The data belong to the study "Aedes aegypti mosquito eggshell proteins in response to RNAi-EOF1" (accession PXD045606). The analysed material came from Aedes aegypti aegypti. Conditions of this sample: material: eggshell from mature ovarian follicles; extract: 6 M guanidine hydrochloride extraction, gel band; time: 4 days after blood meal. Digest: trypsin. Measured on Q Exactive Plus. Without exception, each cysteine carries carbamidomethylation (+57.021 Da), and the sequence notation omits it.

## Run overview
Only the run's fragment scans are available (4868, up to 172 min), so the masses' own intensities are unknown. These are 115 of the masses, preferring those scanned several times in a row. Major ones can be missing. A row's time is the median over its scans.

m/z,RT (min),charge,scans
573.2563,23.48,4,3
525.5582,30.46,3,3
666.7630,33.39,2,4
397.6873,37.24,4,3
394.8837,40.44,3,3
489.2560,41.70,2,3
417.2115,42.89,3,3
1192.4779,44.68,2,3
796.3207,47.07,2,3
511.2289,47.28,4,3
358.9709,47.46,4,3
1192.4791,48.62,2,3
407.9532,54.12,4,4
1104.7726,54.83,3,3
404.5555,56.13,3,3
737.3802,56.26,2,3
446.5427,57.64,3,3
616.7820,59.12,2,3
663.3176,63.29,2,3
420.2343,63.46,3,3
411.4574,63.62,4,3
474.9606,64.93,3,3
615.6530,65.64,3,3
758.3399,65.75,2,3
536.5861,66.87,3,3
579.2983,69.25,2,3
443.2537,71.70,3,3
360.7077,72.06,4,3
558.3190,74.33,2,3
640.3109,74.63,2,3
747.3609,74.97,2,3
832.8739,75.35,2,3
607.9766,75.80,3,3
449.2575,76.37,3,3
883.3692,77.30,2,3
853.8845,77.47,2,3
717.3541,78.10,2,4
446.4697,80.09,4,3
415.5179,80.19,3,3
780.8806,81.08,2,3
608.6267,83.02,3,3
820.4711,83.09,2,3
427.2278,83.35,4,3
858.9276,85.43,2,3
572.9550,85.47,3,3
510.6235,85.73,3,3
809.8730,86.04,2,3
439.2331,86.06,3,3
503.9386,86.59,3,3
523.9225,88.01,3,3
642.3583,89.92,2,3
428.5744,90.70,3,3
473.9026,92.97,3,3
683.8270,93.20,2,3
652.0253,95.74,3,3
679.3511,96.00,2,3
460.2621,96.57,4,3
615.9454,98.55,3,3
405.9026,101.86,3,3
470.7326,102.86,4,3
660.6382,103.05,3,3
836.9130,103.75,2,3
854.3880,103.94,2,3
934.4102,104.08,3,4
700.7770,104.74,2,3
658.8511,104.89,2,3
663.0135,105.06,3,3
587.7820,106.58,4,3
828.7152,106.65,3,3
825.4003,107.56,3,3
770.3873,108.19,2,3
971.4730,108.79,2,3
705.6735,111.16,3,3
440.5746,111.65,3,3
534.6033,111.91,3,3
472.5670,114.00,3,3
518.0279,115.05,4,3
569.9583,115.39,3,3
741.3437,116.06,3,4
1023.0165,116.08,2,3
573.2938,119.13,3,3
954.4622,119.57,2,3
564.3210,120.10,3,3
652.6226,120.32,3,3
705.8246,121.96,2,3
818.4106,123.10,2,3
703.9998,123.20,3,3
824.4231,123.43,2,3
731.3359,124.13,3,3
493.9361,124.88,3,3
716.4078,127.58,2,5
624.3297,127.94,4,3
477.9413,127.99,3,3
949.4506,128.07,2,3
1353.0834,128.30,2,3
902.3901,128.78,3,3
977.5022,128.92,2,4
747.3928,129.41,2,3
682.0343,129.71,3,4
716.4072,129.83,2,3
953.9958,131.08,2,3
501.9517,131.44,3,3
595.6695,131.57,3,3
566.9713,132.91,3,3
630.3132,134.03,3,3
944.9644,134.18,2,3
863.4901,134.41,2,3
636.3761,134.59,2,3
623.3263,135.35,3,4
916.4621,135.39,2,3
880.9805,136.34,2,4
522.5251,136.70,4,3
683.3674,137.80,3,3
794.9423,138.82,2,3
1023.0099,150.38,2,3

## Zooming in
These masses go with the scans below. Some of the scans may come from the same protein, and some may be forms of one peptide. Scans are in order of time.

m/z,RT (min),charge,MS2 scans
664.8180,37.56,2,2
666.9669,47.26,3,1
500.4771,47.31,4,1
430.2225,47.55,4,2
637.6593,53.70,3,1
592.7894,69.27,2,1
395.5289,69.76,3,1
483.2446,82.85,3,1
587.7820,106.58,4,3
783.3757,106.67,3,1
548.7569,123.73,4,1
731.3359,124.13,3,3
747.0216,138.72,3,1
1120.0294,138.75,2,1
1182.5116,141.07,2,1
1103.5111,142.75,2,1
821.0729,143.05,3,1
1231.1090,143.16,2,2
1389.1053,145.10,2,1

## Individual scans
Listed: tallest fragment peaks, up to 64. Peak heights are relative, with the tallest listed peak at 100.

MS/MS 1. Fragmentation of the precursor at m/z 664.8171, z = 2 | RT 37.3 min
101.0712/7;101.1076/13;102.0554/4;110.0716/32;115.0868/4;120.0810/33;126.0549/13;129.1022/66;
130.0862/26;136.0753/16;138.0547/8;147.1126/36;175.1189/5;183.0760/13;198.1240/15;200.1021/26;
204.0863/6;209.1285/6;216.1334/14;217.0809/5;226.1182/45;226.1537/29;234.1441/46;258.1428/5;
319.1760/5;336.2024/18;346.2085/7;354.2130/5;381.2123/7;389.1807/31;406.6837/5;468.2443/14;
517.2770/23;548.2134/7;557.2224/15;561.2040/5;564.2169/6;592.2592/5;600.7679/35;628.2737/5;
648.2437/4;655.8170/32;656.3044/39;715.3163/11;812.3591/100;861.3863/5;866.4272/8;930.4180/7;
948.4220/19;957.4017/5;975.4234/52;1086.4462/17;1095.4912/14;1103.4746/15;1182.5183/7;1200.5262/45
Possible sequences:
  KPQYPSCSFSK (99%)
From: AAEL006138-PA (AaeL_AAEL006138, A0A1S4FCW2)
Ions assigned: 147.1126 y1, 234.1441 y2, 381.2123 y3, 468.2443 y4, 628.2737 y5, 812.3591 y7, 406.6837 y7 2+, 975.4234 y8, 1103.4746 y9, 1200.5262 y10, 600.7679 y10 2+, 226.1537 b2, 354.2130 b3, 517.2770 b4, 861.3863 b7, 948.4220 b8, 1095.4912 b9, 1182.5183 b10, 129.1022 y1-H2O, 130.0862 y1-NH3, 216.1334 y2-H2O, 957.4017 y8-H2O, 1086.4462 y9-NH3, 592.2592 y10-NH3 2+, 209.1285 b2-NH3, 336.2024 b3-H2O, 930.4180 b8-H2O, 101.1076 a1, 655.8170 p-H2O 2+, 656.3044 p-NH3 2+, 198.1240 PQ-CO internal, 226.1182 PQ internal, 389.1807 PQY internal, 101.0712 immonium Q, 120.0810 immonium F, 136.0753 immonium Y

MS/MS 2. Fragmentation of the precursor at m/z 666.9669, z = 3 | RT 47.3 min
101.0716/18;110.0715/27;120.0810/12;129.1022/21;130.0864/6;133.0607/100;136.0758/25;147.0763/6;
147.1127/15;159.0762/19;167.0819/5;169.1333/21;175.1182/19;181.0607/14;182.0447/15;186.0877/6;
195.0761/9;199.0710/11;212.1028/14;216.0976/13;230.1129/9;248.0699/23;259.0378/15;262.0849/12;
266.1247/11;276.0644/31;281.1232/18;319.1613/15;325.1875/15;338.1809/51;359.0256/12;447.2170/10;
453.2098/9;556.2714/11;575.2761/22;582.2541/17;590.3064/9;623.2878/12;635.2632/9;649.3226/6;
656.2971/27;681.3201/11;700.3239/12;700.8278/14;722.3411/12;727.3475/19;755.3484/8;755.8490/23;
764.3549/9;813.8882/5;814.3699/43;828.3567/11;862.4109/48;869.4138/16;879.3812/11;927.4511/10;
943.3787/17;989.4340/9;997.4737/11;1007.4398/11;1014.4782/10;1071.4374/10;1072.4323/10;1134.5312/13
Possible sequences:
  DCPVQHQHQFFQQGDK (99%)
From: AAEL006138-PA (AaeL_AAEL006138, A0A1S4FCW2)
Ions assigned: 147.1127 y1, 319.1613 y3, 447.2170 y4, 575.2761 y5, 722.3411 y6, 869.4138 y7, 997.4737 y8, 1134.5312 y9, 700.3239 y11 2+, 764.3549 y12 2+, 813.8882 y13 2+, 862.4109 y14 2+, 276.0644 b2, 129.1022 y1-H2O, 130.0864 y1-NH3, 623.2878 y10-NH3 2+, 755.3484 y12-H2O 2+, 755.8490 y12-NH3 2+, 248.0699 a2, 325.1875 PVQ internal, 590.3064 PVQHQ internal, 101.0716 immonium Q, 110.0715 immonium H, 120.0810 immonium F, 700.8278 y11 2+ isotope

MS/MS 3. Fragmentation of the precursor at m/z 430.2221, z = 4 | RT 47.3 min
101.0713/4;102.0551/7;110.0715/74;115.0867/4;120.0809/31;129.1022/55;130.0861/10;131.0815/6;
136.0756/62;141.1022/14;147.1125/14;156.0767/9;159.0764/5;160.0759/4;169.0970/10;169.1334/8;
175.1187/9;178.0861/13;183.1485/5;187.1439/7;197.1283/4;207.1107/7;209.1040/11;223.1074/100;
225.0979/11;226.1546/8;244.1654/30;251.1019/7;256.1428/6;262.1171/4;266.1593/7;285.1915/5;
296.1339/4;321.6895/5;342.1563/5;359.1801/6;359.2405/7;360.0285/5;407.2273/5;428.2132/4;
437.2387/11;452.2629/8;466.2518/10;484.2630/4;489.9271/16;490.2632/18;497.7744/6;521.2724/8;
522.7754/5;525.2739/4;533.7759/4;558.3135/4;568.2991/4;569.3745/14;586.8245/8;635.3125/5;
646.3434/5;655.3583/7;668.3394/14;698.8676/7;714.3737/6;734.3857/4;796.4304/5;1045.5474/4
Possible sequences:
  SYASHKTFKFNYPK (99%)
From: AAEL006138-PA (AaeL_AAEL006138, A0A1S4FCW2)
Ions assigned: 147.1125 y1, 244.1654 y2, 407.2273 y3, 521.2724 y4, 668.3394 y5, 796.4304 y6, 522.7754 y8 2+, 586.8245 y9 2+, 655.3583 y10 2+, 437.2387 y10 3+, 698.8676 y11 2+, 466.2518 y11 3+, 734.3857 y12 2+, 489.9271 y12 3+, 251.1019 b2, 129.1022 y1-H2O, 130.0861 y1-NH3, 226.1546 y2-H2O, 646.3434 y10-H2O 2+, 223.1074 a2, 131.0815 AS-CO internal, 159.0764 AS internal, 225.0979 SH internal, 262.1171 FN internal, 266.1593 HK internal, 296.1339 ASH internal, 110.0715 immonium H, 120.0809 immonium F, 136.0756 immonium Y, 490.2632 y12 3+ isotope

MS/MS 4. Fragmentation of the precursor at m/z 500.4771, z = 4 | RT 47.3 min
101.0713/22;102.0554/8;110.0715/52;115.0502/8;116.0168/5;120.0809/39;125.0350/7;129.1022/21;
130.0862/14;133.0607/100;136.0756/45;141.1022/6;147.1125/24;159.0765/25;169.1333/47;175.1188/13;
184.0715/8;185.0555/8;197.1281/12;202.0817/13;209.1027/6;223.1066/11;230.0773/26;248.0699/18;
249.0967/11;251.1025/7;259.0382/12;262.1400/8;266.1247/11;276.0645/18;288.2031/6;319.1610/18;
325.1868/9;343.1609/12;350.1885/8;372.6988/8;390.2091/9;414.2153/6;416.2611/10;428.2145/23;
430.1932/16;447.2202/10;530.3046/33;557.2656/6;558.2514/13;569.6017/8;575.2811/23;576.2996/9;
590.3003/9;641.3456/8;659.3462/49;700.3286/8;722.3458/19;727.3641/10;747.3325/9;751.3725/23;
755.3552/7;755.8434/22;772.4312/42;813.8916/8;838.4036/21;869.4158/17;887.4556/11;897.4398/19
The same neutral mass as scan 2, in a different charge state and at about the same time. The peaks in common include that scan's y1, y3, y4, y5, y6, y7, y11 2+ and y13 2+.
Possible sequences:
  DCPVQHQHQFFQQGDK (99%)
From: AAEL006138-PA (AaeL_AAEL006138, A0A1S4FCW2)
Ions assigned: 147.1125 y1, 262.1400 y2, 319.1610 y3, 447.2202 y4, 575.2811 y5, 722.3458 y6, 869.4158 y7, 700.3286 y11 2+, 813.8916 y13 2+, 276.0645 b2, 129.1022 y1-H2O, 130.0862 y1-NH3, 430.1932 y4-NH3, 557.2656 y5-H2O, 558.2514 y5-NH3, 755.3552 y12-H2O 2+, 755.8434 y12-NH3 2+, 248.0699 a2, 325.1868 PVQ internal, 590.3003 PVQHQ internal, 727.3641 PVQHQH internal, 101.0713 immonium Q, 110.0715 immonium H, 120.0809 immonium F

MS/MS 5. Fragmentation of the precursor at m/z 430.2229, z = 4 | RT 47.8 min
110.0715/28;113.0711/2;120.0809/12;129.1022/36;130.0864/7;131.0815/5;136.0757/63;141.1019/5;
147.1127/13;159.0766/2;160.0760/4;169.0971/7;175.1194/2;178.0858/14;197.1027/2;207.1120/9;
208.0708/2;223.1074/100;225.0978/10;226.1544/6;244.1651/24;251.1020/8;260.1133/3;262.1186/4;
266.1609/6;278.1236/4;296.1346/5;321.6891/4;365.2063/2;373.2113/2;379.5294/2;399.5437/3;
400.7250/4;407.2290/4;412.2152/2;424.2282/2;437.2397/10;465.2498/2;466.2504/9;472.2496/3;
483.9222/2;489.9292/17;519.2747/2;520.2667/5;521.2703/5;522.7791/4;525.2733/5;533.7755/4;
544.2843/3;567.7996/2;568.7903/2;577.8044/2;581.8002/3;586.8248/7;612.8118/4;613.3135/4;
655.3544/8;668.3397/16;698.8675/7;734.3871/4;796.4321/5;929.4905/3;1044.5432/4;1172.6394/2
Same precursor as scan 3. Recurring here: scan 3's y8 2+, y9 2+, y10 2+, y10 3+, y11 2+, y11 3+, y12 2+ and y12 3+.
Possible sequences:
  SYASHKTFKFNYPK (99%)
From: AAEL006138-PA (AaeL_AAEL006138, A0A1S4FCW2)
Ions assigned: 147.1127 y1, 244.1651 y2, 407.2290 y3, 521.2703 y4, 668.3397 y5, 796.4321 y6, 472.2496 y7 2+, 1044.5432 y8, 522.7791 y8 2+, 1172.6394 y9, 586.8248 y9 2+, 655.3544 y10 2+, 437.2397 y10 3+, 698.8675 y11 2+, 466.2504 y11 3+, 734.3871 y12 2+, 489.9292 y12 3+, 544.2843 y13 3+, 251.1020 b2, 129.1022 y1-H2O, 130.0864 y1-NH3, 226.1544 y2-H2O, 223.1074 a2, 131.0815 AS-CO internal, 159.0766 AS internal, 197.1027 SH-CO internal, 225.0978 SH internal, 262.1186 FN internal, 266.1609 HK internal, 278.1236 ASH-H2O internal, 296.1346 ASH internal, 424.2282 ASHK internal, 110.0715 immonium H, 120.0809 immonium F, 136.0757 immonium Y

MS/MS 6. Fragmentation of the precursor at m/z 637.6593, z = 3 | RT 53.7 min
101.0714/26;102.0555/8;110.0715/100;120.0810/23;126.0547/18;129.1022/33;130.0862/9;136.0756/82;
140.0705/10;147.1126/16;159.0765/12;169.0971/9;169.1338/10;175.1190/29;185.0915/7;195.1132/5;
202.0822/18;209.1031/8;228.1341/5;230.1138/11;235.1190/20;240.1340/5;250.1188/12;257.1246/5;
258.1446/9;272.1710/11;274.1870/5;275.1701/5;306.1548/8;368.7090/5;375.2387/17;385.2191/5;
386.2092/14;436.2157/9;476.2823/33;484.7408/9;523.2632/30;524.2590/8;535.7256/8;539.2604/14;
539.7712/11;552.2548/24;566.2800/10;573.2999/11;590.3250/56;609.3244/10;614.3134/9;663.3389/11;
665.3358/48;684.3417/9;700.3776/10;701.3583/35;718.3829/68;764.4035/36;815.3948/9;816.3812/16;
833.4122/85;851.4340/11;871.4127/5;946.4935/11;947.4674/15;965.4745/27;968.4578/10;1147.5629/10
Possible sequences:
  TGQQHIVSNLDQNTTVR (99%)
From: Ubiquitin thioesterase OTU (5579053, Q16HK6)
Ions assigned: 175.1190 y1, 274.1870 y2, 375.2387 y3, 476.2823 y4, 590.3250 y5, 718.3829 y6, 833.4122 y7, 946.4935 y8, 1147.5629 y10, 159.0765 b2, 552.2548 b5, 665.3358 b6, 764.4035 b7, 851.4340 b8, 965.4745 b9, 573.2999 y5-NH3, 700.3776 y6-H2O, 701.3583 y6-NH3, 815.3948 y7-H2O, 816.3812 y7-NH3, 947.4674 b9-H2O, 524.2590 a5, 202.0822 SN internal, 228.1341 NL internal, 257.1246 QQ internal, 101.0714 immonium Q, 110.0715 immonium H

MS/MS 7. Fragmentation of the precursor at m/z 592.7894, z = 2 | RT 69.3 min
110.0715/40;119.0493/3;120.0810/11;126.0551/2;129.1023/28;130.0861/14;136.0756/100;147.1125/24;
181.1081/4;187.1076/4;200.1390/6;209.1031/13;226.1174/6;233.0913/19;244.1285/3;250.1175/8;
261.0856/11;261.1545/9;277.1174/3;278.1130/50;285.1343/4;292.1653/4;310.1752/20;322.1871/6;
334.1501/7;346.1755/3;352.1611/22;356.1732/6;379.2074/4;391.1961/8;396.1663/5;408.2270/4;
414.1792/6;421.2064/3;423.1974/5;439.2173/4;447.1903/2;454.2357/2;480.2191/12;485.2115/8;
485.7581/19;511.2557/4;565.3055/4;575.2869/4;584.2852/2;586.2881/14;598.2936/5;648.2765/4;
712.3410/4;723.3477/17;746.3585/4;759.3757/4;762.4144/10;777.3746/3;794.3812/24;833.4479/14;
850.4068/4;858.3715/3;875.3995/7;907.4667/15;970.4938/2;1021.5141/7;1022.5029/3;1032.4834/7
Possible sequences:
  YNIAHFEYK (99%)
From: AAEL006138-PA (AaeL_AAEL006138, A0A1S4FCW2)
Ions assigned: 147.1125 y1, 310.1752 y2, 439.2173 y3, 586.2881 y4, 723.3477 y5, 794.3812 y6, 907.4667 y7, 454.2357 y7 2+, 1021.5141 y8, 511.2557 y8 2+, 278.1130 b2, 391.1961 b3, 746.3585 b6, 875.3995 b7, 129.1023 y1-H2O, 130.0861 y1-NH3, 292.1653 y2-H2O, 421.2064 y3-H2O, 285.1343 y4-NH3 2+, 261.0856 b2-NH3, 858.3715 b7-NH3, 250.1175 a2, 181.1081 AH-CO internal, 209.1031 AH internal, 277.1174 FE internal, 322.1871 IAH internal, 356.1732 AHF internal, 396.1663 HFE-H2O internal, 414.1792 HFE internal, 485.2115 AHFE internal, 110.0715 immonium H, 120.0810 immonium F, 136.0756 immonium Y
Another precursor seems to contribute: DVHAGLPSFNK/2 at m/z 592.81, with 261.1545 y2, 352.1611 b3, 423.1974 b4, 480.2191 b5, 762.4144 y7, 833.4479 y8

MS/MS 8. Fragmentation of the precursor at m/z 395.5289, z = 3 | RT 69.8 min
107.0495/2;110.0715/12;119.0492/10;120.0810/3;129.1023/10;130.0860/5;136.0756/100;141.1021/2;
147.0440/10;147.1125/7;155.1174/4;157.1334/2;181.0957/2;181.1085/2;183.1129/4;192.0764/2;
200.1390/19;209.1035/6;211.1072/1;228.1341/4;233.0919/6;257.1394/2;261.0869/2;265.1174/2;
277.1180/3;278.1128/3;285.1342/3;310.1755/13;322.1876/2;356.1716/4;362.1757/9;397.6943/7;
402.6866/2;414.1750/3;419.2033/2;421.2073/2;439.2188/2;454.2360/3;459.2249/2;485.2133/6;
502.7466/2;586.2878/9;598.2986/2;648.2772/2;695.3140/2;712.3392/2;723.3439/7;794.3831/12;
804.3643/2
Same neutral mass as scan 7, in a different charge state and at about the same time. Shared peaks include scan 7's b2, y1, y2, y3, y4, y5, y6 and y7 2+.
Possible sequences:
  YNIAHFEYK (99%)
From: AAEL006138-PA (AaeL_AAEL006138, A0A1S4FCW2)
Ions assigned: 147.1125 y1, 310.1755 y2, 439.2188 y3, 586.2878 y4, 723.3439 y5, 362.1757 y5 2+, 794.3831 y6, 397.6943 y6 2+, 454.2360 y7 2+, 278.1128 b2, 129.1023 y1-H2O, 130.0860 y1-NH3, 421.2073 y3-H2O, 211.1072 y3-H2O 2+, 285.1342 y4-NH3 2+, 502.7466 y8-NH3 2+, 261.0869 b2-NH3, 181.1085 AH-CO internal, 200.1390 NI-CO internal, 209.1035 AH internal, 228.1341 NI internal, 277.1180 FE internal, 322.1876 IAH internal, 356.1716 AHF internal, 414.1750 HFE internal, 485.2133 AHFE internal, 110.0715 immonium H, 120.0810 immonium F, 136.0756 immonium Y

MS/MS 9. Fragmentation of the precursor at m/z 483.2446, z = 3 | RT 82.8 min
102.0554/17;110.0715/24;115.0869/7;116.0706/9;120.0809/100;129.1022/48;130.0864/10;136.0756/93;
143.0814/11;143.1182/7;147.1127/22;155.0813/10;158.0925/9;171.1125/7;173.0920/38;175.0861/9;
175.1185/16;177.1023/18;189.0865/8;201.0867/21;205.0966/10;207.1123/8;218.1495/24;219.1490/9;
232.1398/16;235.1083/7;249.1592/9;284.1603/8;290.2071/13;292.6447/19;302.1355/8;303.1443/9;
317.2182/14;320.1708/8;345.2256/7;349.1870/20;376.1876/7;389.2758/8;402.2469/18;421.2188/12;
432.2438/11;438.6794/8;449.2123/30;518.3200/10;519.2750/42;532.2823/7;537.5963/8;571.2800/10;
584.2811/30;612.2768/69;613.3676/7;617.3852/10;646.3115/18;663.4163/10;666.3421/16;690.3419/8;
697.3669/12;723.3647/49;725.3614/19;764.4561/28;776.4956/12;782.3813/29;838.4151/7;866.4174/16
Possible sequences:
  YREYLGFSDVAK (99%)
From: AAEL006138-PA (AaeL_AAEL006138, A0A1S4FCW2)
Ions assigned: 147.1127 y1, 218.1495 y2, 317.2182 y3, 432.2438 y4, 519.2750 y5, 666.3421 y6, 723.3647 y7, 320.1708 b2, 449.2123 b3, 612.2768 b4, 725.3614 b5, 782.3813 b6, 129.1022 y1-H2O, 130.0864 y1-NH3, 303.1443 b2-NH3, 421.2188 a3, 584.2811 a4, 697.3669 a5, 143.1182 LG-CO internal, 171.1125 LG internal, 177.1023 GF-CO internal, 205.0966 GF internal, 207.1123 FS-CO internal, 235.1083 FS internal, 302.1355 SDV internal, 102.0554 immonium E, 120.0809 immonium F, 136.0756 immonium Y

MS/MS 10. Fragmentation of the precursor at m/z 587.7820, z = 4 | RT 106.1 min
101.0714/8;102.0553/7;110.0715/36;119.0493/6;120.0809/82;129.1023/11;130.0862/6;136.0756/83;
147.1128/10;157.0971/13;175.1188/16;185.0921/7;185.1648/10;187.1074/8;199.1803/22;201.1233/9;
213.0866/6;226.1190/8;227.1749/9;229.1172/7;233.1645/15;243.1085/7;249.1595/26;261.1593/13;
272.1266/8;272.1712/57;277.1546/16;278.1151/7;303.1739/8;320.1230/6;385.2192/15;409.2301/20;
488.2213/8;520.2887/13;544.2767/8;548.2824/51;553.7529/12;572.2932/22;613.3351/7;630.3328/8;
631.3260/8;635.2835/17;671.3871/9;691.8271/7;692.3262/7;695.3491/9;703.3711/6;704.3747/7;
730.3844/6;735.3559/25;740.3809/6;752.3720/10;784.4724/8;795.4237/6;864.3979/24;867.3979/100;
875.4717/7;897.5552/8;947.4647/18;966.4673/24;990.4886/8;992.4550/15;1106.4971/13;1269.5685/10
Possible sequences:
  REVYFGDVIYNQEYYHPR (99%)
From: AAEL006138-PA (AaeL_AAEL006138, A0A1S4FCW2)
Ions assigned: 175.1188 y1, 272.1712 y2, 409.2301 y3, 572.2932 y4, 735.3559 y5, 864.3979 y6, 992.4550 y7, 1106.4971 y8, 553.7529 y8 2+, 1269.5685 y9, 635.2835 y9 2+, 691.8271 y10 2+, 385.2192 b3, 548.2824 b4, 695.3491 b5, 752.3720 b6, 867.3979 b7, 966.4673 b8, 488.2213 y7-NH3 2+, 520.2887 a4, 201.1233 EV-CO internal, 229.1172 EV internal, 243.1085 NQ internal, 249.1595 IY-CO internal, 277.1546 IY internal, 278.1151 YN internal, 320.1230 FGD internal, 101.0714 immonium Q, 102.0553 immonium E, 110.0715 immonium H, 120.0809 immonium F, 136.0756 immonium Y, 692.3262 y10 2+ isotope

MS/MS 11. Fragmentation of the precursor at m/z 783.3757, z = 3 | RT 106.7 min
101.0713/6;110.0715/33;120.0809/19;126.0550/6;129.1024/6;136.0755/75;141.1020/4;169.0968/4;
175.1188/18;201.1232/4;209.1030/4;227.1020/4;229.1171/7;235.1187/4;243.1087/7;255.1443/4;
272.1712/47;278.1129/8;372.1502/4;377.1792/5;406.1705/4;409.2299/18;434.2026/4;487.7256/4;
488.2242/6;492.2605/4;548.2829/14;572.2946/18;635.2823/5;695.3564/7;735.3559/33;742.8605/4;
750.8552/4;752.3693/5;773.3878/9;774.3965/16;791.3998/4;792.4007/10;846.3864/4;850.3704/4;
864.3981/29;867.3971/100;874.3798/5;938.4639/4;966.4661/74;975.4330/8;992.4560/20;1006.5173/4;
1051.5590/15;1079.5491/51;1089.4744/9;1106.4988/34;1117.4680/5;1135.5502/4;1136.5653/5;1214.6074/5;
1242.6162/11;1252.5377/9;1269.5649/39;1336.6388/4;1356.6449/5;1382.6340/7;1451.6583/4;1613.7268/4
Same neutral mass as scan 10, at another charge. The peaks in common include that scan's y3, y4, y5, y6, y7, y8, y9 and y9 2+.
Possible sequences:
  REVYFGDVIYNQEYYHPR (99%)
From: AAEL006138-PA (AaeL_AAEL006138, A0A1S4FCW2)
Ions assigned: 175.1188 y1, 272.1712 y2, 409.2299 y3, 572.2946 y4, 735.3559 y5, 864.3981 y6, 992.4560 y7, 1106.4988 y8, 1269.5649 y9, 635.2823 y9 2+, 1382.6340 y10, 548.2829 b4, 695.3564 b5, 752.3693 b6, 867.3971 b7, 434.2026 b7 2+, 966.4661 b8, 1079.5491 b9, 1242.6162 b10, 1356.6449 b11, 742.8605 b12 2+, 255.1443 y2-NH3, 846.3864 y6-H2O, 975.4330 y7-NH3, 487.7256 y7-H2O 2+, 1089.4744 y8-NH3, 1252.5377 y9-NH3, 850.3704 b7-NH3, 1051.5590 a9, 201.1232 EV-CO internal, 229.1171 EV internal, 235.1187 HP internal, 243.1087 NQ internal, 278.1129 YN internal, 372.1502 NQE internal, 406.1705 YNQ internal, 101.0713 immonium Q, 110.0715 immonium H, 120.0809 immonium F, 136.0755 immonium Y

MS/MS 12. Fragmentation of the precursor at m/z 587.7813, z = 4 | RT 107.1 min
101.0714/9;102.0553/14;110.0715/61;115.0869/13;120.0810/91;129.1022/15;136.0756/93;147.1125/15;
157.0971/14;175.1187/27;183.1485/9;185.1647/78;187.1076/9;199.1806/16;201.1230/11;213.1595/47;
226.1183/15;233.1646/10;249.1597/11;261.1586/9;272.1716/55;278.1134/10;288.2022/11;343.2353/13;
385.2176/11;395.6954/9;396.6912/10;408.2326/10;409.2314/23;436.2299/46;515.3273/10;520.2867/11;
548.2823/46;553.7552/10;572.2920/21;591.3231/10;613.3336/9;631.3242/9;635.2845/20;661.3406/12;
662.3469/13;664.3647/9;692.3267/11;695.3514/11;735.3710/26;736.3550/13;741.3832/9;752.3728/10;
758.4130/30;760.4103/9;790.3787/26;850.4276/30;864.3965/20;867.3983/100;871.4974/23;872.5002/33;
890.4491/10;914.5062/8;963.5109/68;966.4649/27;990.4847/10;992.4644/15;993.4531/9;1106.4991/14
The same precursor as scan 10. Shared peaks include scan 10's y2, y3, y4, y6, y7, y8, y8 2+ and y9 2+.
Possible sequences:
  REVYFGDVIYNQEYYHPR (99%)
From: AAEL006138-PA (AaeL_AAEL006138, A0A1S4FCW2)
Ions assigned: 175.1187 y1, 272.1716 y2, 409.2314 y3, 572.2920 y4, 864.3965 y6, 992.4644 y7, 1106.4991 y8, 553.7552 y8 2+, 635.2845 y9 2+, 385.2176 b3, 548.2823 b4, 695.3514 b5, 752.3728 b6, 867.3983 b7, 966.4649 b8, 520.2867 a4, 185.1647 VI-CO internal, 213.1595 VI internal, 278.1134 YN internal, 101.0714 immonium Q, 102.0553 immonium E, 110.0715 immonium H, 120.0810 immonium F, 136.0756 immonium Y
Another precursor seems to contribute: HQGLPQEVLNENLLR/3 at m/z 587.32, with 288.2022 y2, 436.2299 b4, 515.3273 y4, 661.3406 b6, 758.4130 y6, 790.3787 b7, 871.4974 y7

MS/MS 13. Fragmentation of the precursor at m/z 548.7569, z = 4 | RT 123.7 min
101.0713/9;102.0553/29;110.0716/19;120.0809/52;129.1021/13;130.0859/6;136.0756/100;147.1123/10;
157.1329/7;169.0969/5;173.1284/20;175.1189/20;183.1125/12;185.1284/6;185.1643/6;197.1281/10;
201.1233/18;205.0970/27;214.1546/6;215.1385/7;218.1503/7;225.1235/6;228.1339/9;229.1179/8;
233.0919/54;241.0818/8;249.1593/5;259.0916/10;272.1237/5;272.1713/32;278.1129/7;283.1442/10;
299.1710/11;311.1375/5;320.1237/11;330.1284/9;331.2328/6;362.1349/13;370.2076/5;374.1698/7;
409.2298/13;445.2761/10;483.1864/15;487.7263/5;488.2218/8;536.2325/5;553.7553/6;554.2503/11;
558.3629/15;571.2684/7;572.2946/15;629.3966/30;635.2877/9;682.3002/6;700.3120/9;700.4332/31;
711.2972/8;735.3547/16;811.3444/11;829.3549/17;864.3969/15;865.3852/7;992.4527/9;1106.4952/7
Against scan 12, this peptide measures about 156.10 Da lighter. The peaks in common include scan 12's y2, y3, y4, y6, y7, y8, y8 2+ and y9 2+. Shifted by that mass: scan 12's b3 to 229.1179 (b2 here), b7 to 711.2972 (b6 here).
Possible sequences:
  EVYFGDVIYNQEYYHPR (99%)
From: AAEL006138-PA (AaeL_AAEL006138, A0A1S4FCW2)
Ions assigned: 175.1189 y1, 272.1713 y2, 409.2298 y3, 572.2946 y4, 735.3547 y5, 864.3969 y6, 992.4527 y7, 1106.4952 y8, 553.7553 y8 2+, 635.2877 y9 2+, 229.1179 b2, 711.2972 b6, 487.7263 y7-H2O 2+, 488.2218 y7-NH3 2+, 374.1698 b3-H2O, 102.0553 a1, 201.1233 a2, 205.0970 FG internal, 272.1237 GDV internal, 278.1129 YN internal, 283.1442 YF-CO internal, 311.1375 YF internal, 320.1237 FGD internal, 483.1864 YFGD internal, 101.0713 immonium Q, 110.0716 immonium H, 120.0809 immonium F, 136.0756 immonium Y

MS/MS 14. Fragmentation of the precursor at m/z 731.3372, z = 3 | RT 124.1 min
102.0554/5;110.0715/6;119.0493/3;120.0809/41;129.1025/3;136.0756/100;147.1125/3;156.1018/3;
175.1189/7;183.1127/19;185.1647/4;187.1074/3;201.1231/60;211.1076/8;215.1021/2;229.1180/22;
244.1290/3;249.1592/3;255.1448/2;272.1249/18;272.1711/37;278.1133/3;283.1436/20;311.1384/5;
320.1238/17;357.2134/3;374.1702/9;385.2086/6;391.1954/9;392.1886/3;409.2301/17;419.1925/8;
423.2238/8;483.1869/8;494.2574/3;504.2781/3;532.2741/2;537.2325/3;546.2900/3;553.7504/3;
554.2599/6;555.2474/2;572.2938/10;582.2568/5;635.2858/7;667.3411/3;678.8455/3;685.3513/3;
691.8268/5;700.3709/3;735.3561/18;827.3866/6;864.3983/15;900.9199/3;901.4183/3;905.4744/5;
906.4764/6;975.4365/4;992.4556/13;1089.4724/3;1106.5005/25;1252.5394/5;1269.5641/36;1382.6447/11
The same neutral mass as scan 13, in a different charge state and at about the same time. Recurring here: that scan's y3, y4, y5, y6, y7, y8, y8 2+ and y9 2+.
Possible sequences:
  EVYFGDVIYNQEYYHPR (99%)
From: AAEL006138-PA (AaeL_AAEL006138, A0A1S4FCW2)
Ions assigned: 175.1189 y1, 272.1711 y2, 409.2301 y3, 572.2938 y4, 735.3561 y5, 864.3983 y6, 992.4556 y7, 1106.5005 y8, 553.7504 y8 2+, 1269.5641 y9, 635.2858 y9 2+, 1382.6447 y10, 691.8268 y10 2+, 827.3866 y13 2+, 900.9199 y14 2+, 229.1180 b2, 255.1448 y2-NH3, 975.4365 y7-NH3, 1089.4724 y8-NH3, 1252.5394 y9-NH3, 211.1076 b2-H2O, 374.1702 b3-H2O, 102.0554 a1, 201.1231 a2, 187.1074 DV-CO internal, 215.1021 DV internal, 272.1249 GDV internal, 278.1133 YN internal, 283.1436 YF-CO internal, 311.1384 YF internal, 320.1238 FGD internal, 385.2086 GDVI internal, 391.1954 IYN internal, 419.1925 FGDV internal, 483.1869 YFGD internal, 110.0715 immonium H, 120.0809 immonium F, 136.0756 immonium Y, 901.4183 y14 2+ isotope

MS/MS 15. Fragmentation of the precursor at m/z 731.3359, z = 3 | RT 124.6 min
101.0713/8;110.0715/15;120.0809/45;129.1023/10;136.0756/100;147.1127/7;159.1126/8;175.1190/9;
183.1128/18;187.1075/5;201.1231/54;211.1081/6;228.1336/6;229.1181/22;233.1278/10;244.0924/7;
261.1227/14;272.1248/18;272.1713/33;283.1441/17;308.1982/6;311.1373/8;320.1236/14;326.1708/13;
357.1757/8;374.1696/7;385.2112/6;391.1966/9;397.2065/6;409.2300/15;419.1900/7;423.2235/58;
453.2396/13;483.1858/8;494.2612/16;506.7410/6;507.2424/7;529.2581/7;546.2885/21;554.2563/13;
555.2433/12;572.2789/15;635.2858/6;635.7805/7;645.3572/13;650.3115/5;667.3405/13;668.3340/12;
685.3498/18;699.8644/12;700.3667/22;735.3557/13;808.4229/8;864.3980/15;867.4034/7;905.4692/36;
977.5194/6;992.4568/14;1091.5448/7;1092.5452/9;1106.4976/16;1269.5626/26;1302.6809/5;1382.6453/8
The same precursor as scan 14. Shared peaks include that scan's y3, y5, y6, y7, y8, y9, y9 2+ and y10.
Possible sequences:
  EVYFGDVIYNQEYYHPR (90%)
From: AAEL006138-PA (AaeL_AAEL006138, A0A1S4FCW2)
Ions assigned: 175.1190 y1, 272.1713 y2, 409.2300 y3, 735.3557 y5, 864.3980 y6, 992.4568 y7, 1106.4976 y8, 1269.5626 y9, 635.2858 y9 2+, 1382.6453 y10, 229.1181 b2, 211.1081 b2-H2O, 374.1696 b3-H2O, 201.1231 a2, 272.1248 GDV internal, 283.1441 YF-CO internal, 311.1373 YF internal, 320.1236 FGD internal, 391.1966 IYN internal, 419.1900 FGDV internal, 483.1858 YFGD internal, 101.0713 immonium Q, 110.0715 immonium H, 120.0809 immonium F, 136.0756 immonium Y

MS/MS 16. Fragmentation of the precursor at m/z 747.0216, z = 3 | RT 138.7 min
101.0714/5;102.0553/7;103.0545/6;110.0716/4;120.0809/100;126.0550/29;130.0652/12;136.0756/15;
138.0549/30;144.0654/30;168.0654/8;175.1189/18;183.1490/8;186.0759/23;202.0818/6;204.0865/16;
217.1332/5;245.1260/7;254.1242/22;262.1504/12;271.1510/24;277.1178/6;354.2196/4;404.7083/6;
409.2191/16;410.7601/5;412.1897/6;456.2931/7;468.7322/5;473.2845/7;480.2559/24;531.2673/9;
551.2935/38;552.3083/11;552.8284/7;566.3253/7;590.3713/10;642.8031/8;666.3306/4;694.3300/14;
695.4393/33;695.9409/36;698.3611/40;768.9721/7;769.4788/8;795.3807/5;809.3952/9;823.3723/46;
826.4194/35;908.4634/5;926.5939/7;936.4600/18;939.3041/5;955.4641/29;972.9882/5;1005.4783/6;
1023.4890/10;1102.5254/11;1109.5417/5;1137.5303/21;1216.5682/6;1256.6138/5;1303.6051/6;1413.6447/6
Possible sequences:
  NRPYYELSNFEQFAAFSR (99%)
From: AAEL006138-PA (AaeL_AAEL006138, A0A1S4FCW2)
Ions assigned: 175.1189 y1, 262.1504 y2, 409.2191 y3, 480.2559 y4, 551.2935 y5, 698.3611 y6, 826.4194 y7, 955.4641 y8, 1102.5254 y9, 1216.5682 y10, 1303.6051 y11, 271.1510 b2, 531.2673 b4, 694.3300 b5, 823.3723 b6, 412.1897 b6 2+, 936.4600 b7, 468.7322 b7 2+, 1023.4890 b8, 1137.5303 b9, 642.8031 b10 2+, 1413.6447 b11, 245.1260 y2-NH3, 809.3952 y7-NH3, 404.7083 y7-H2O 2+, 254.1242 b2-NH3, 1005.4783 b8-H2O, 666.3306 a5, 795.3807 a6, 908.4634 a7, 1109.5417 a9, 202.0818 SN internal, 277.1178 FE internal, 101.0714 immonium Q, 102.0553 immonium E, 120.0809 immonium F, 136.0756 immonium Y

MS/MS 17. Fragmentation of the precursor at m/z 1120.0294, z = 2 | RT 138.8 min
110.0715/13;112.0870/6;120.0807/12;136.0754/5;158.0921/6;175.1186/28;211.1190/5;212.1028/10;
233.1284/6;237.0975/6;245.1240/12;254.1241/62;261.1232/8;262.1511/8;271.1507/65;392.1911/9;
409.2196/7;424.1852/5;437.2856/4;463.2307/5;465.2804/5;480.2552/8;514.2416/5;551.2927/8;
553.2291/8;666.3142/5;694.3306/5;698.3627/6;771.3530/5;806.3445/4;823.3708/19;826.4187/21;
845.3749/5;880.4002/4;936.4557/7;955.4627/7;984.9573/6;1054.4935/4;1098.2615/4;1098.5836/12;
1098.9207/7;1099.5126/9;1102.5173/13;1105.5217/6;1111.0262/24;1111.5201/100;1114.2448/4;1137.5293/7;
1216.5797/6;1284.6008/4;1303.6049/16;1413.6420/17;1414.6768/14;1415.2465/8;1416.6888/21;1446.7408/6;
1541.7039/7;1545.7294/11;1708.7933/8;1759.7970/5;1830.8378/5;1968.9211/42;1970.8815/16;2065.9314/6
Same neutral mass as scan 16, in a different charge state and at about the same time. Shared peaks include that scan's y3, y4, y5, y6, y7, y8, y10 and y11.
Possible sequences:
  NRPYYELSNFEQFAAFSR (99%)
From: AAEL006138-PA (AaeL_AAEL006138, A0A1S4FCW2)
Ions assigned: 175.1186 y1, 262.1511 y2, 409.2196 y3, 480.2552 y4, 551.2927 y5, 698.3627 y6, 826.4187 y7, 955.4627 y8, 1216.5797 y10, 1303.6049 y11, 1416.6888 y12, 1545.7294 y13, 1708.7933 y14, 1968.9211 y16, 984.9573 y16 2+, 271.1507 b2, 694.3306 b5, 823.3708 b6, 936.4557 b7, 1137.5293 b9, 1284.6008 b10, 1413.6420 b11, 1541.7039 b12, 771.3530 b12 2+, 1759.7970 b14, 880.4002 b14 2+, 1830.8378 b15, 158.0921 y1-NH3, 245.1240 y2-NH3, 392.1911 y3-NH3, 463.2307 y4-NH3, 1054.4935 y17-NH3 2+, 254.1241 b2-NH3, 514.2416 b4-NH3, 806.3445 b6-NH3, 1111.0262 p-H2O 2+, 1111.5201 p-NH3 2+, 233.1284 PY-CO internal, 261.1232 PY internal, 424.1852 PYY internal, 553.2291 PYYE internal, 666.3142 PYYEL internal, 112.0870 immonium R-NH3, 120.0807 immonium F, 136.0754 immonium Y

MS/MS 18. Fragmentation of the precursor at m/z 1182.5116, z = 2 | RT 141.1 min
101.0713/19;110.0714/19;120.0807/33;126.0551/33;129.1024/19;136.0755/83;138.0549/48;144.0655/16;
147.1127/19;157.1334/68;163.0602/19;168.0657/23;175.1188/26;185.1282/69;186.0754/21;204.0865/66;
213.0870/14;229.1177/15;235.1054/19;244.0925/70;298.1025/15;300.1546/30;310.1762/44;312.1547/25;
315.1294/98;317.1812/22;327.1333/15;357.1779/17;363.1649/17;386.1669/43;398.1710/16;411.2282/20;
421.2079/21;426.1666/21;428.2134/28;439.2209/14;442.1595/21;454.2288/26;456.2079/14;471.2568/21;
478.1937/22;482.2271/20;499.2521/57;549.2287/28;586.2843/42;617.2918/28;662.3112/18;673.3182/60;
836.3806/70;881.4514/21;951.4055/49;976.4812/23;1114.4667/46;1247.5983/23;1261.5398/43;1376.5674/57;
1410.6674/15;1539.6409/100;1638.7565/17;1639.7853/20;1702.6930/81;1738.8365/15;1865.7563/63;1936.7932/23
Possible sequences:
  AIDQAYYYDFYDYSFEYK (90%)
From: AAEL006138-PA (AaeL_AAEL006138, A0A1S4FCW2)
Ions assigned: 147.1127 y1, 310.1762 y2, 439.2209 y3, 586.2843 y4, 673.3182 y5, 836.3806 y6, 951.4055 y7, 1114.4667 y8, 1261.5398 y9, 1376.5674 y10, 1539.6409 y11, 1702.6930 y12, 1865.7563 y13, 1936.7932 y14, 185.1282 b2, 300.1546 b3, 428.2134 b4, 499.2521 b5, 662.3112 b6, 129.1024 y1-H2O, 421.2079 y3-H2O, 482.2271 b5-NH3, 157.1334 a2, 471.2568 a5, 229.1177 ID internal, 235.1054 AY internal, 244.0925 DQ internal, 315.1294 DQA internal, 327.1333 YY internal, 357.1779 IDQ internal, 363.1649 QAY internal, 398.1710 AYY internal, 426.1666 YDF internal, 442.1595 YYD internal, 478.1937 DQAY internal, 101.0713 immonium Q, 120.0807 immonium F, 136.0755 immonium Y

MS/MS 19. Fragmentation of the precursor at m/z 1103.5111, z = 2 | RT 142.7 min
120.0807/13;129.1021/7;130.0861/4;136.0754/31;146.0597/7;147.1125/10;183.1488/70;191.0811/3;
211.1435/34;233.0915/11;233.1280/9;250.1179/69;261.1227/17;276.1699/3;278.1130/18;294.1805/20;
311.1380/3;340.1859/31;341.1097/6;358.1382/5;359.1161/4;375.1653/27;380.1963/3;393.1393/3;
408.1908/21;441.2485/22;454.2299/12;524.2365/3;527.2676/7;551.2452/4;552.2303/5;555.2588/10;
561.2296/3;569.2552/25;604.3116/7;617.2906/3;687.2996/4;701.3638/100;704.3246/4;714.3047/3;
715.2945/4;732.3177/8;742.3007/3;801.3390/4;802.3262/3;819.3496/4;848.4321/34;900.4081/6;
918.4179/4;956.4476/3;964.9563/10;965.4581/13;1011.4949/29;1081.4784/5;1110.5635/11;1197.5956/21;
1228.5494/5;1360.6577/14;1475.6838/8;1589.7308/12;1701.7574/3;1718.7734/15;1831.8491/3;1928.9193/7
Possible sequences:
  NYPIENDYSVYFPYFFK (99%)
From: AAEL006138-PA (AaeL_AAEL006138, A0A1S4FCW2)
Ions assigned: 147.1125 y1, 294.1805 y2, 441.2485 y3, 604.3116 y4, 701.3638 y5, 848.4321 y6, 1011.4949 y7, 1110.5635 y8, 1197.5956 y9, 1360.6577 y10, 1475.6838 y11, 1589.7308 y12, 1718.7734 y13, 1831.8491 y14, 1928.9193 y15, 964.9563 y15 2+, 278.1130 b2, 375.1653 b3, 617.2906 b5, 129.1021 y1-H2O, 130.0861 y1-NH3, 276.1699 y2-H2O, 1701.7574 y13-NH3, 956.4476 y15-NH3 2+, 358.1382 b3-NH3, 714.3047 b6-NH3, 250.1179 a2, 183.1488 PI-CO internal, 211.1435 PI internal, 233.1280 YP-CO internal, 261.1227 YP internal, 311.1380 YF internal, 340.1859 PIE internal, 341.1097 END-H2O internal, 359.1161 END internal, 393.1393 NDY internal, 408.1908 YFP internal, 454.2299 PIEN internal, 555.2588 FPYF internal, 569.2552 PIEND internal, 732.3177 PIENDY internal, 120.0807 immonium F, 136.0754 immonium Y, 965.4581 y15 2+ isotope

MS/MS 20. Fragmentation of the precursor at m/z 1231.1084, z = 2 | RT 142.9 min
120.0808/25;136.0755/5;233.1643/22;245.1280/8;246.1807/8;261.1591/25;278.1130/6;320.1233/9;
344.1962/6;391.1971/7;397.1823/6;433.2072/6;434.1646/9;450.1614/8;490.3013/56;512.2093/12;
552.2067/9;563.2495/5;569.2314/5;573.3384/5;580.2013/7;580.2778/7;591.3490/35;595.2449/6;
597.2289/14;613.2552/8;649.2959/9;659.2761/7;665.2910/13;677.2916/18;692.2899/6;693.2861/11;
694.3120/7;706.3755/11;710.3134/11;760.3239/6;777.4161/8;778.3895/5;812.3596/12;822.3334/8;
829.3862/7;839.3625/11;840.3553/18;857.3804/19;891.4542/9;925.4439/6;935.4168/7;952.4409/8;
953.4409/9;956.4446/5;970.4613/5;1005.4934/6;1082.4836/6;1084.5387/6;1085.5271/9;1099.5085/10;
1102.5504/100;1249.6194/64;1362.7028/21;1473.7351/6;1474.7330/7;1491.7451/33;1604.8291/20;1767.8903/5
Possible sequences:
  FLFGDNYIEIFPNNADTPFVK (99%)
From: AAEL006138-PA (AaeL_AAEL006138, A0A1S4FCW2)
Ions assigned: 246.1807 y2, 490.3013 y4, 591.3490 y5, 706.3755 y6, 777.4161 y7, 891.4542 y8, 1005.4934 y9, 1102.5504 y10, 1249.6194 y11, 1362.7028 y12, 1491.7451 y13, 1604.8291 y14, 1767.8903 y15, 261.1591 b2, 580.2778 b5, 694.3120 b6, 857.3804 b7, 970.4613 b8, 1099.5085 b9, 573.3384 y5-H2O, 1084.5387 y10-H2O, 1085.5271 y10-NH3, 1473.7351 y13-H2O, 677.2916 b6-NH3, 839.3625 b7-H2O, 840.3553 b7-NH3, 953.4409 b8-NH3, 1082.4836 b9-NH3, 233.1643 a2, 829.3862 a7, 245.1280 FP internal, 278.1130 NY internal, 320.1233 FGD internal, 344.1962 PFV internal, 391.1971 NYI internal, 397.1823 PNNA internal, 433.2072 LFGD internal, 434.1646 FGDN internal, 450.1614 GDNY internal, 512.2093 PNNAD internal, 613.2552 PNNADT internal, 120.0808 immonium F, 136.0755 immonium Y, 1474.7330 y13-H2O isotope

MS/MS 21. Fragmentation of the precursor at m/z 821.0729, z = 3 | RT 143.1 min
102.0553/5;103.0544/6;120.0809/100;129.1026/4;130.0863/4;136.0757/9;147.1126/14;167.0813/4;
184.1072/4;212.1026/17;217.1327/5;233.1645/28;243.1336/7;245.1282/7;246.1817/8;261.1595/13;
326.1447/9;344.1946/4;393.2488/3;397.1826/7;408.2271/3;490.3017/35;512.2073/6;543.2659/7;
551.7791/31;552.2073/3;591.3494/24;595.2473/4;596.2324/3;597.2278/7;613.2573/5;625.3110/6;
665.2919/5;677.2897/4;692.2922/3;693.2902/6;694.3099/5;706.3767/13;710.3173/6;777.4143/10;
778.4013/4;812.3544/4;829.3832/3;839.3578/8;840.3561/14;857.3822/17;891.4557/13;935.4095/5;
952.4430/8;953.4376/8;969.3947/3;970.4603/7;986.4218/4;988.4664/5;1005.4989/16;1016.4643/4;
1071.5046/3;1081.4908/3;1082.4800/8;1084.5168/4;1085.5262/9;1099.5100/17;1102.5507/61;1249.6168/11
Same neutral mass as scan 20, in a different charge state and at about the same time. Recurring here: scan 20's y4, y5, y6, y7, y8, y9, y10 and y11.
Possible sequences:
  FLFGDNYIEIFPNNADTPFVK (99%)
From: AAEL006138-PA (AaeL_AAEL006138, A0A1S4FCW2)
Ions assigned: 147.1126 y1, 246.1817 y2, 393.2488 y3, 490.3017 y4, 591.3494 y5, 706.3767 y6, 777.4143 y7, 891.4557 y8, 1005.4989 y9, 1102.5507 y10, 551.7791 y10 2+, 1249.6168 y11, 625.3110 y11 2+, 261.1595 b2, 408.2271 b3, 857.3822 b7, 970.4603 b8, 1099.5100 b9, 129.1026 y1-H2O, 130.0863 y1-NH3, 988.4664 y9-NH3, 1085.5262 y10-NH3, 543.2659 y10-NH3 2+, 677.2897 b6-NH3, 840.3561 b7-NH3, 953.4376 b8-NH3, 1081.4908 b9-H2O, 1082.4800 b9-NH3, 233.1645 a2, 829.3832 a7, 184.1072 PN-CO internal, 212.1026 PN internal, 217.1327 FP-CO internal, 243.1336 IE internal, 245.1282 FP internal, 326.1447 PNN internal, 344.1946 PFV internal, 397.1826 PNNA internal, 512.2073 PNNAD internal, 613.2573 PNNADT internal, 102.0553 immonium E, 120.0809 immonium F, 136.0757 immonium Y

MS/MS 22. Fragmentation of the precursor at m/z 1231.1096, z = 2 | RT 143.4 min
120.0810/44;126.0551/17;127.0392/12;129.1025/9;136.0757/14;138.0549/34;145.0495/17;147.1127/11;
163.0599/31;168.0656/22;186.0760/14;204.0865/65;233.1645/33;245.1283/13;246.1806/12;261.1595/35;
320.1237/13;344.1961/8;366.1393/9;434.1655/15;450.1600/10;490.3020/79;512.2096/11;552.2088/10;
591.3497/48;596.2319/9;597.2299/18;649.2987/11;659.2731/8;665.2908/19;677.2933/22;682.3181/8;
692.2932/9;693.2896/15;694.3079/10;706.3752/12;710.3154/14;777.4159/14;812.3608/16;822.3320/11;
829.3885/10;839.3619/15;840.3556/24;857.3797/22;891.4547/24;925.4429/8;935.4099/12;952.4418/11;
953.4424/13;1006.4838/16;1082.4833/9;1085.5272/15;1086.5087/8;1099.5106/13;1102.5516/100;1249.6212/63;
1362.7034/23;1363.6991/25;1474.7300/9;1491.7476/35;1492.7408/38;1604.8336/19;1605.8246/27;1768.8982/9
Same precursor as scan 20. Recurring here: that scan's y6, y7, y8, y10, y11, y12, y13 and y14.
Possible sequences:
  FLFGDNYIEIFPNNADTPFVK (99%)
From: AAEL006138-PA (AaeL_AAEL006138, A0A1S4FCW2)
Ions assigned: 147.1127 y1, 246.1806 y2, 490.3020 y4, 591.3497 y5, 706.3752 y6, 777.4159 y7, 891.4547 y8, 1102.5516 y10, 1249.6212 y11, 1362.7034 y12, 1491.7476 y13, 1604.8336 y14, 261.1595 b2, 857.3797 b7, 1099.5106 b9, 129.1025 y1-H2O, 1085.5272 y10-NH3, 1474.7300 y13-NH3, 677.2933 b6-NH3, 840.3556 b7-NH3, 953.4424 b8-NH3, 1082.4833 b9-NH3, 233.1645 a2, 829.3885 a7, 245.1283 FP internal, 320.1237 FGD internal, 344.1961 PFV internal, 434.1655 FGDN internal, 450.1600 GDNY internal, 512.2096 PNNAD internal, 120.0810 immonium F, 136.0757 immonium Y, 1363.6991 y12 isotope, 1492.7408 y13 isotope, 1605.8246 y14 isotope

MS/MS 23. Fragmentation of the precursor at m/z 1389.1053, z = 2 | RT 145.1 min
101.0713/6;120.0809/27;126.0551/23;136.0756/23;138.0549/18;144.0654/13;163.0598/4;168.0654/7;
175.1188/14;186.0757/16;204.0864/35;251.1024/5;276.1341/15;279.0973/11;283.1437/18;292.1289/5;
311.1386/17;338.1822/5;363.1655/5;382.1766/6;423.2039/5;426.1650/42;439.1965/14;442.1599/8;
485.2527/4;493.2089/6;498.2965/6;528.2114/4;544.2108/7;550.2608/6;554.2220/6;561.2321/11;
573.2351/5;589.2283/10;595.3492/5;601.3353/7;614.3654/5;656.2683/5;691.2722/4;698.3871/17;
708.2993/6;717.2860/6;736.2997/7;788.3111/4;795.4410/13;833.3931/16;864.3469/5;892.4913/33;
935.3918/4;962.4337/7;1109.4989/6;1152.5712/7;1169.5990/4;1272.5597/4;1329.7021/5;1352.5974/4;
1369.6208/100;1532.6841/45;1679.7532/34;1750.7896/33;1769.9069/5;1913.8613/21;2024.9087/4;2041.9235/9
Possible sequences:
  FYDYFQYAFYPYFESNFFYR (99%)
From: AAEL006138-PA (AaeL_AAEL006138, A0A1S4FCW2)
Ions assigned: 175.1188 y1, 338.1822 y2, 485.2527 y3, 833.3931 y6, 962.4337 y7, 1109.4989 y8, 1272.5597 y9, 1369.6208 y10, 1532.6841 y11, 1679.7532 y12, 1750.7896 y13, 1913.8613 y14, 2041.9235 y15, 311.1386 b2, 426.1650 b3, 589.2283 b4, 736.2997 b5, 864.3469 b6, 1352.5974 y10-NH3, 283.1437 a2, 561.2321 a4, 708.2993 a5, 251.1024 YD-CO internal, 276.1341 FQ internal, 279.0973 YD internal, 292.1289 QY internal, 363.1655 QYA internal, 382.1766 YAF internal, 439.1965 YFQ internal, 442.1599 YDY internal, 554.2220 DYFQ internal, 101.0713 immonium Q, 120.0809 immonium F, 136.0756 immonium Y

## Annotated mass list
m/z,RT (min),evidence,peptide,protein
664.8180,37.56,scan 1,KPQYPSCSFSK,AAEL006138-PA (A0A1S4FCW2)
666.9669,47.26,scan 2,DCPVQHQHQFFQQGDK,AAEL006138-PA (A0A1S4FCW2)
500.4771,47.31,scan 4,DCPVQHQHQFFQQGDK,AAEL006138-PA (A0A1S4FCW2)
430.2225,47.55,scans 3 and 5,SYASHKTFKFNYPK,AAEL006138-PA (A0A1S4FCW2)
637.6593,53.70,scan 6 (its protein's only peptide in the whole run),TGQQHIVSNLDQNTTVR,Ubiquitin thioesterase OTU (Q16HK6) (rests on one peptide)
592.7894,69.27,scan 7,YNIAHFEYK,AAEL006138-PA (A0A1S4FCW2)
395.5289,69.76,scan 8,YNIAHFEYK,AAEL006138-PA (A0A1S4FCW2)
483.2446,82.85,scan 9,YREYLGFSDVAK,AAEL006138-PA (A0A1S4FCW2)
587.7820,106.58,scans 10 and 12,REVYFGDVIYNQEYYHPR,AAEL006138-PA (A0A1S4FCW2)
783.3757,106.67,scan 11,REVYFGDVIYNQEYYHPR,AAEL006138-PA (A0A1S4FCW2)
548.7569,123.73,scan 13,EVYFGDVIYNQEYYHPR,AAEL006138-PA (A0A1S4FCW2)
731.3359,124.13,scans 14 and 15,EVYFGDVIYNQEYYHPR,AAEL006138-PA (A0A1S4FCW2)
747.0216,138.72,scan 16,NRPYYELSNFEQFAAFSR,AAEL006138-PA (A0A1S4FCW2)
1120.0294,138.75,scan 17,NRPYYELSNFEQFAAFSR,AAEL006138-PA (A0A1S4FCW2)
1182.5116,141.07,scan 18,AIDQAYYYDFYDYSFEYK,AAEL006138-PA (A0A1S4FCW2)
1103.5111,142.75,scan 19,NYPIENDYSVYFPYFFK,AAEL006138-PA (A0A1S4FCW2)
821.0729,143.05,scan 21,FLFGDNYIEIFPNNADTPFVK,AAEL006138-PA (A0A1S4FCW2)
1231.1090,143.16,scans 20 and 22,FLFGDNYIEIFPNNADTPFVK,AAEL006138-PA (A0A1S4FCW2)
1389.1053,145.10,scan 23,FYDYFQYAFYPYFESNFFYR,AAEL006138-PA (A0A1S4FCW2)

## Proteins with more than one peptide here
- Scans 1, 2, 3, 4, 5, 7, 8, 9, 10, 11, 12, 13, 14, 15, 16, 17, 18, 19, 20, 21, 22 and 23: 12 peptides of AAEL006138-PA (AaeL_AAEL006138, A0A1S4FCW2). These scans cover residues 1571-1582, 1601-1618, 1631-1650, 1684-1700, 1722-1750, 1824-1844, 1855-1863, 1974-1991, 2053-2068 and 2122-2135 of its 2142 residues.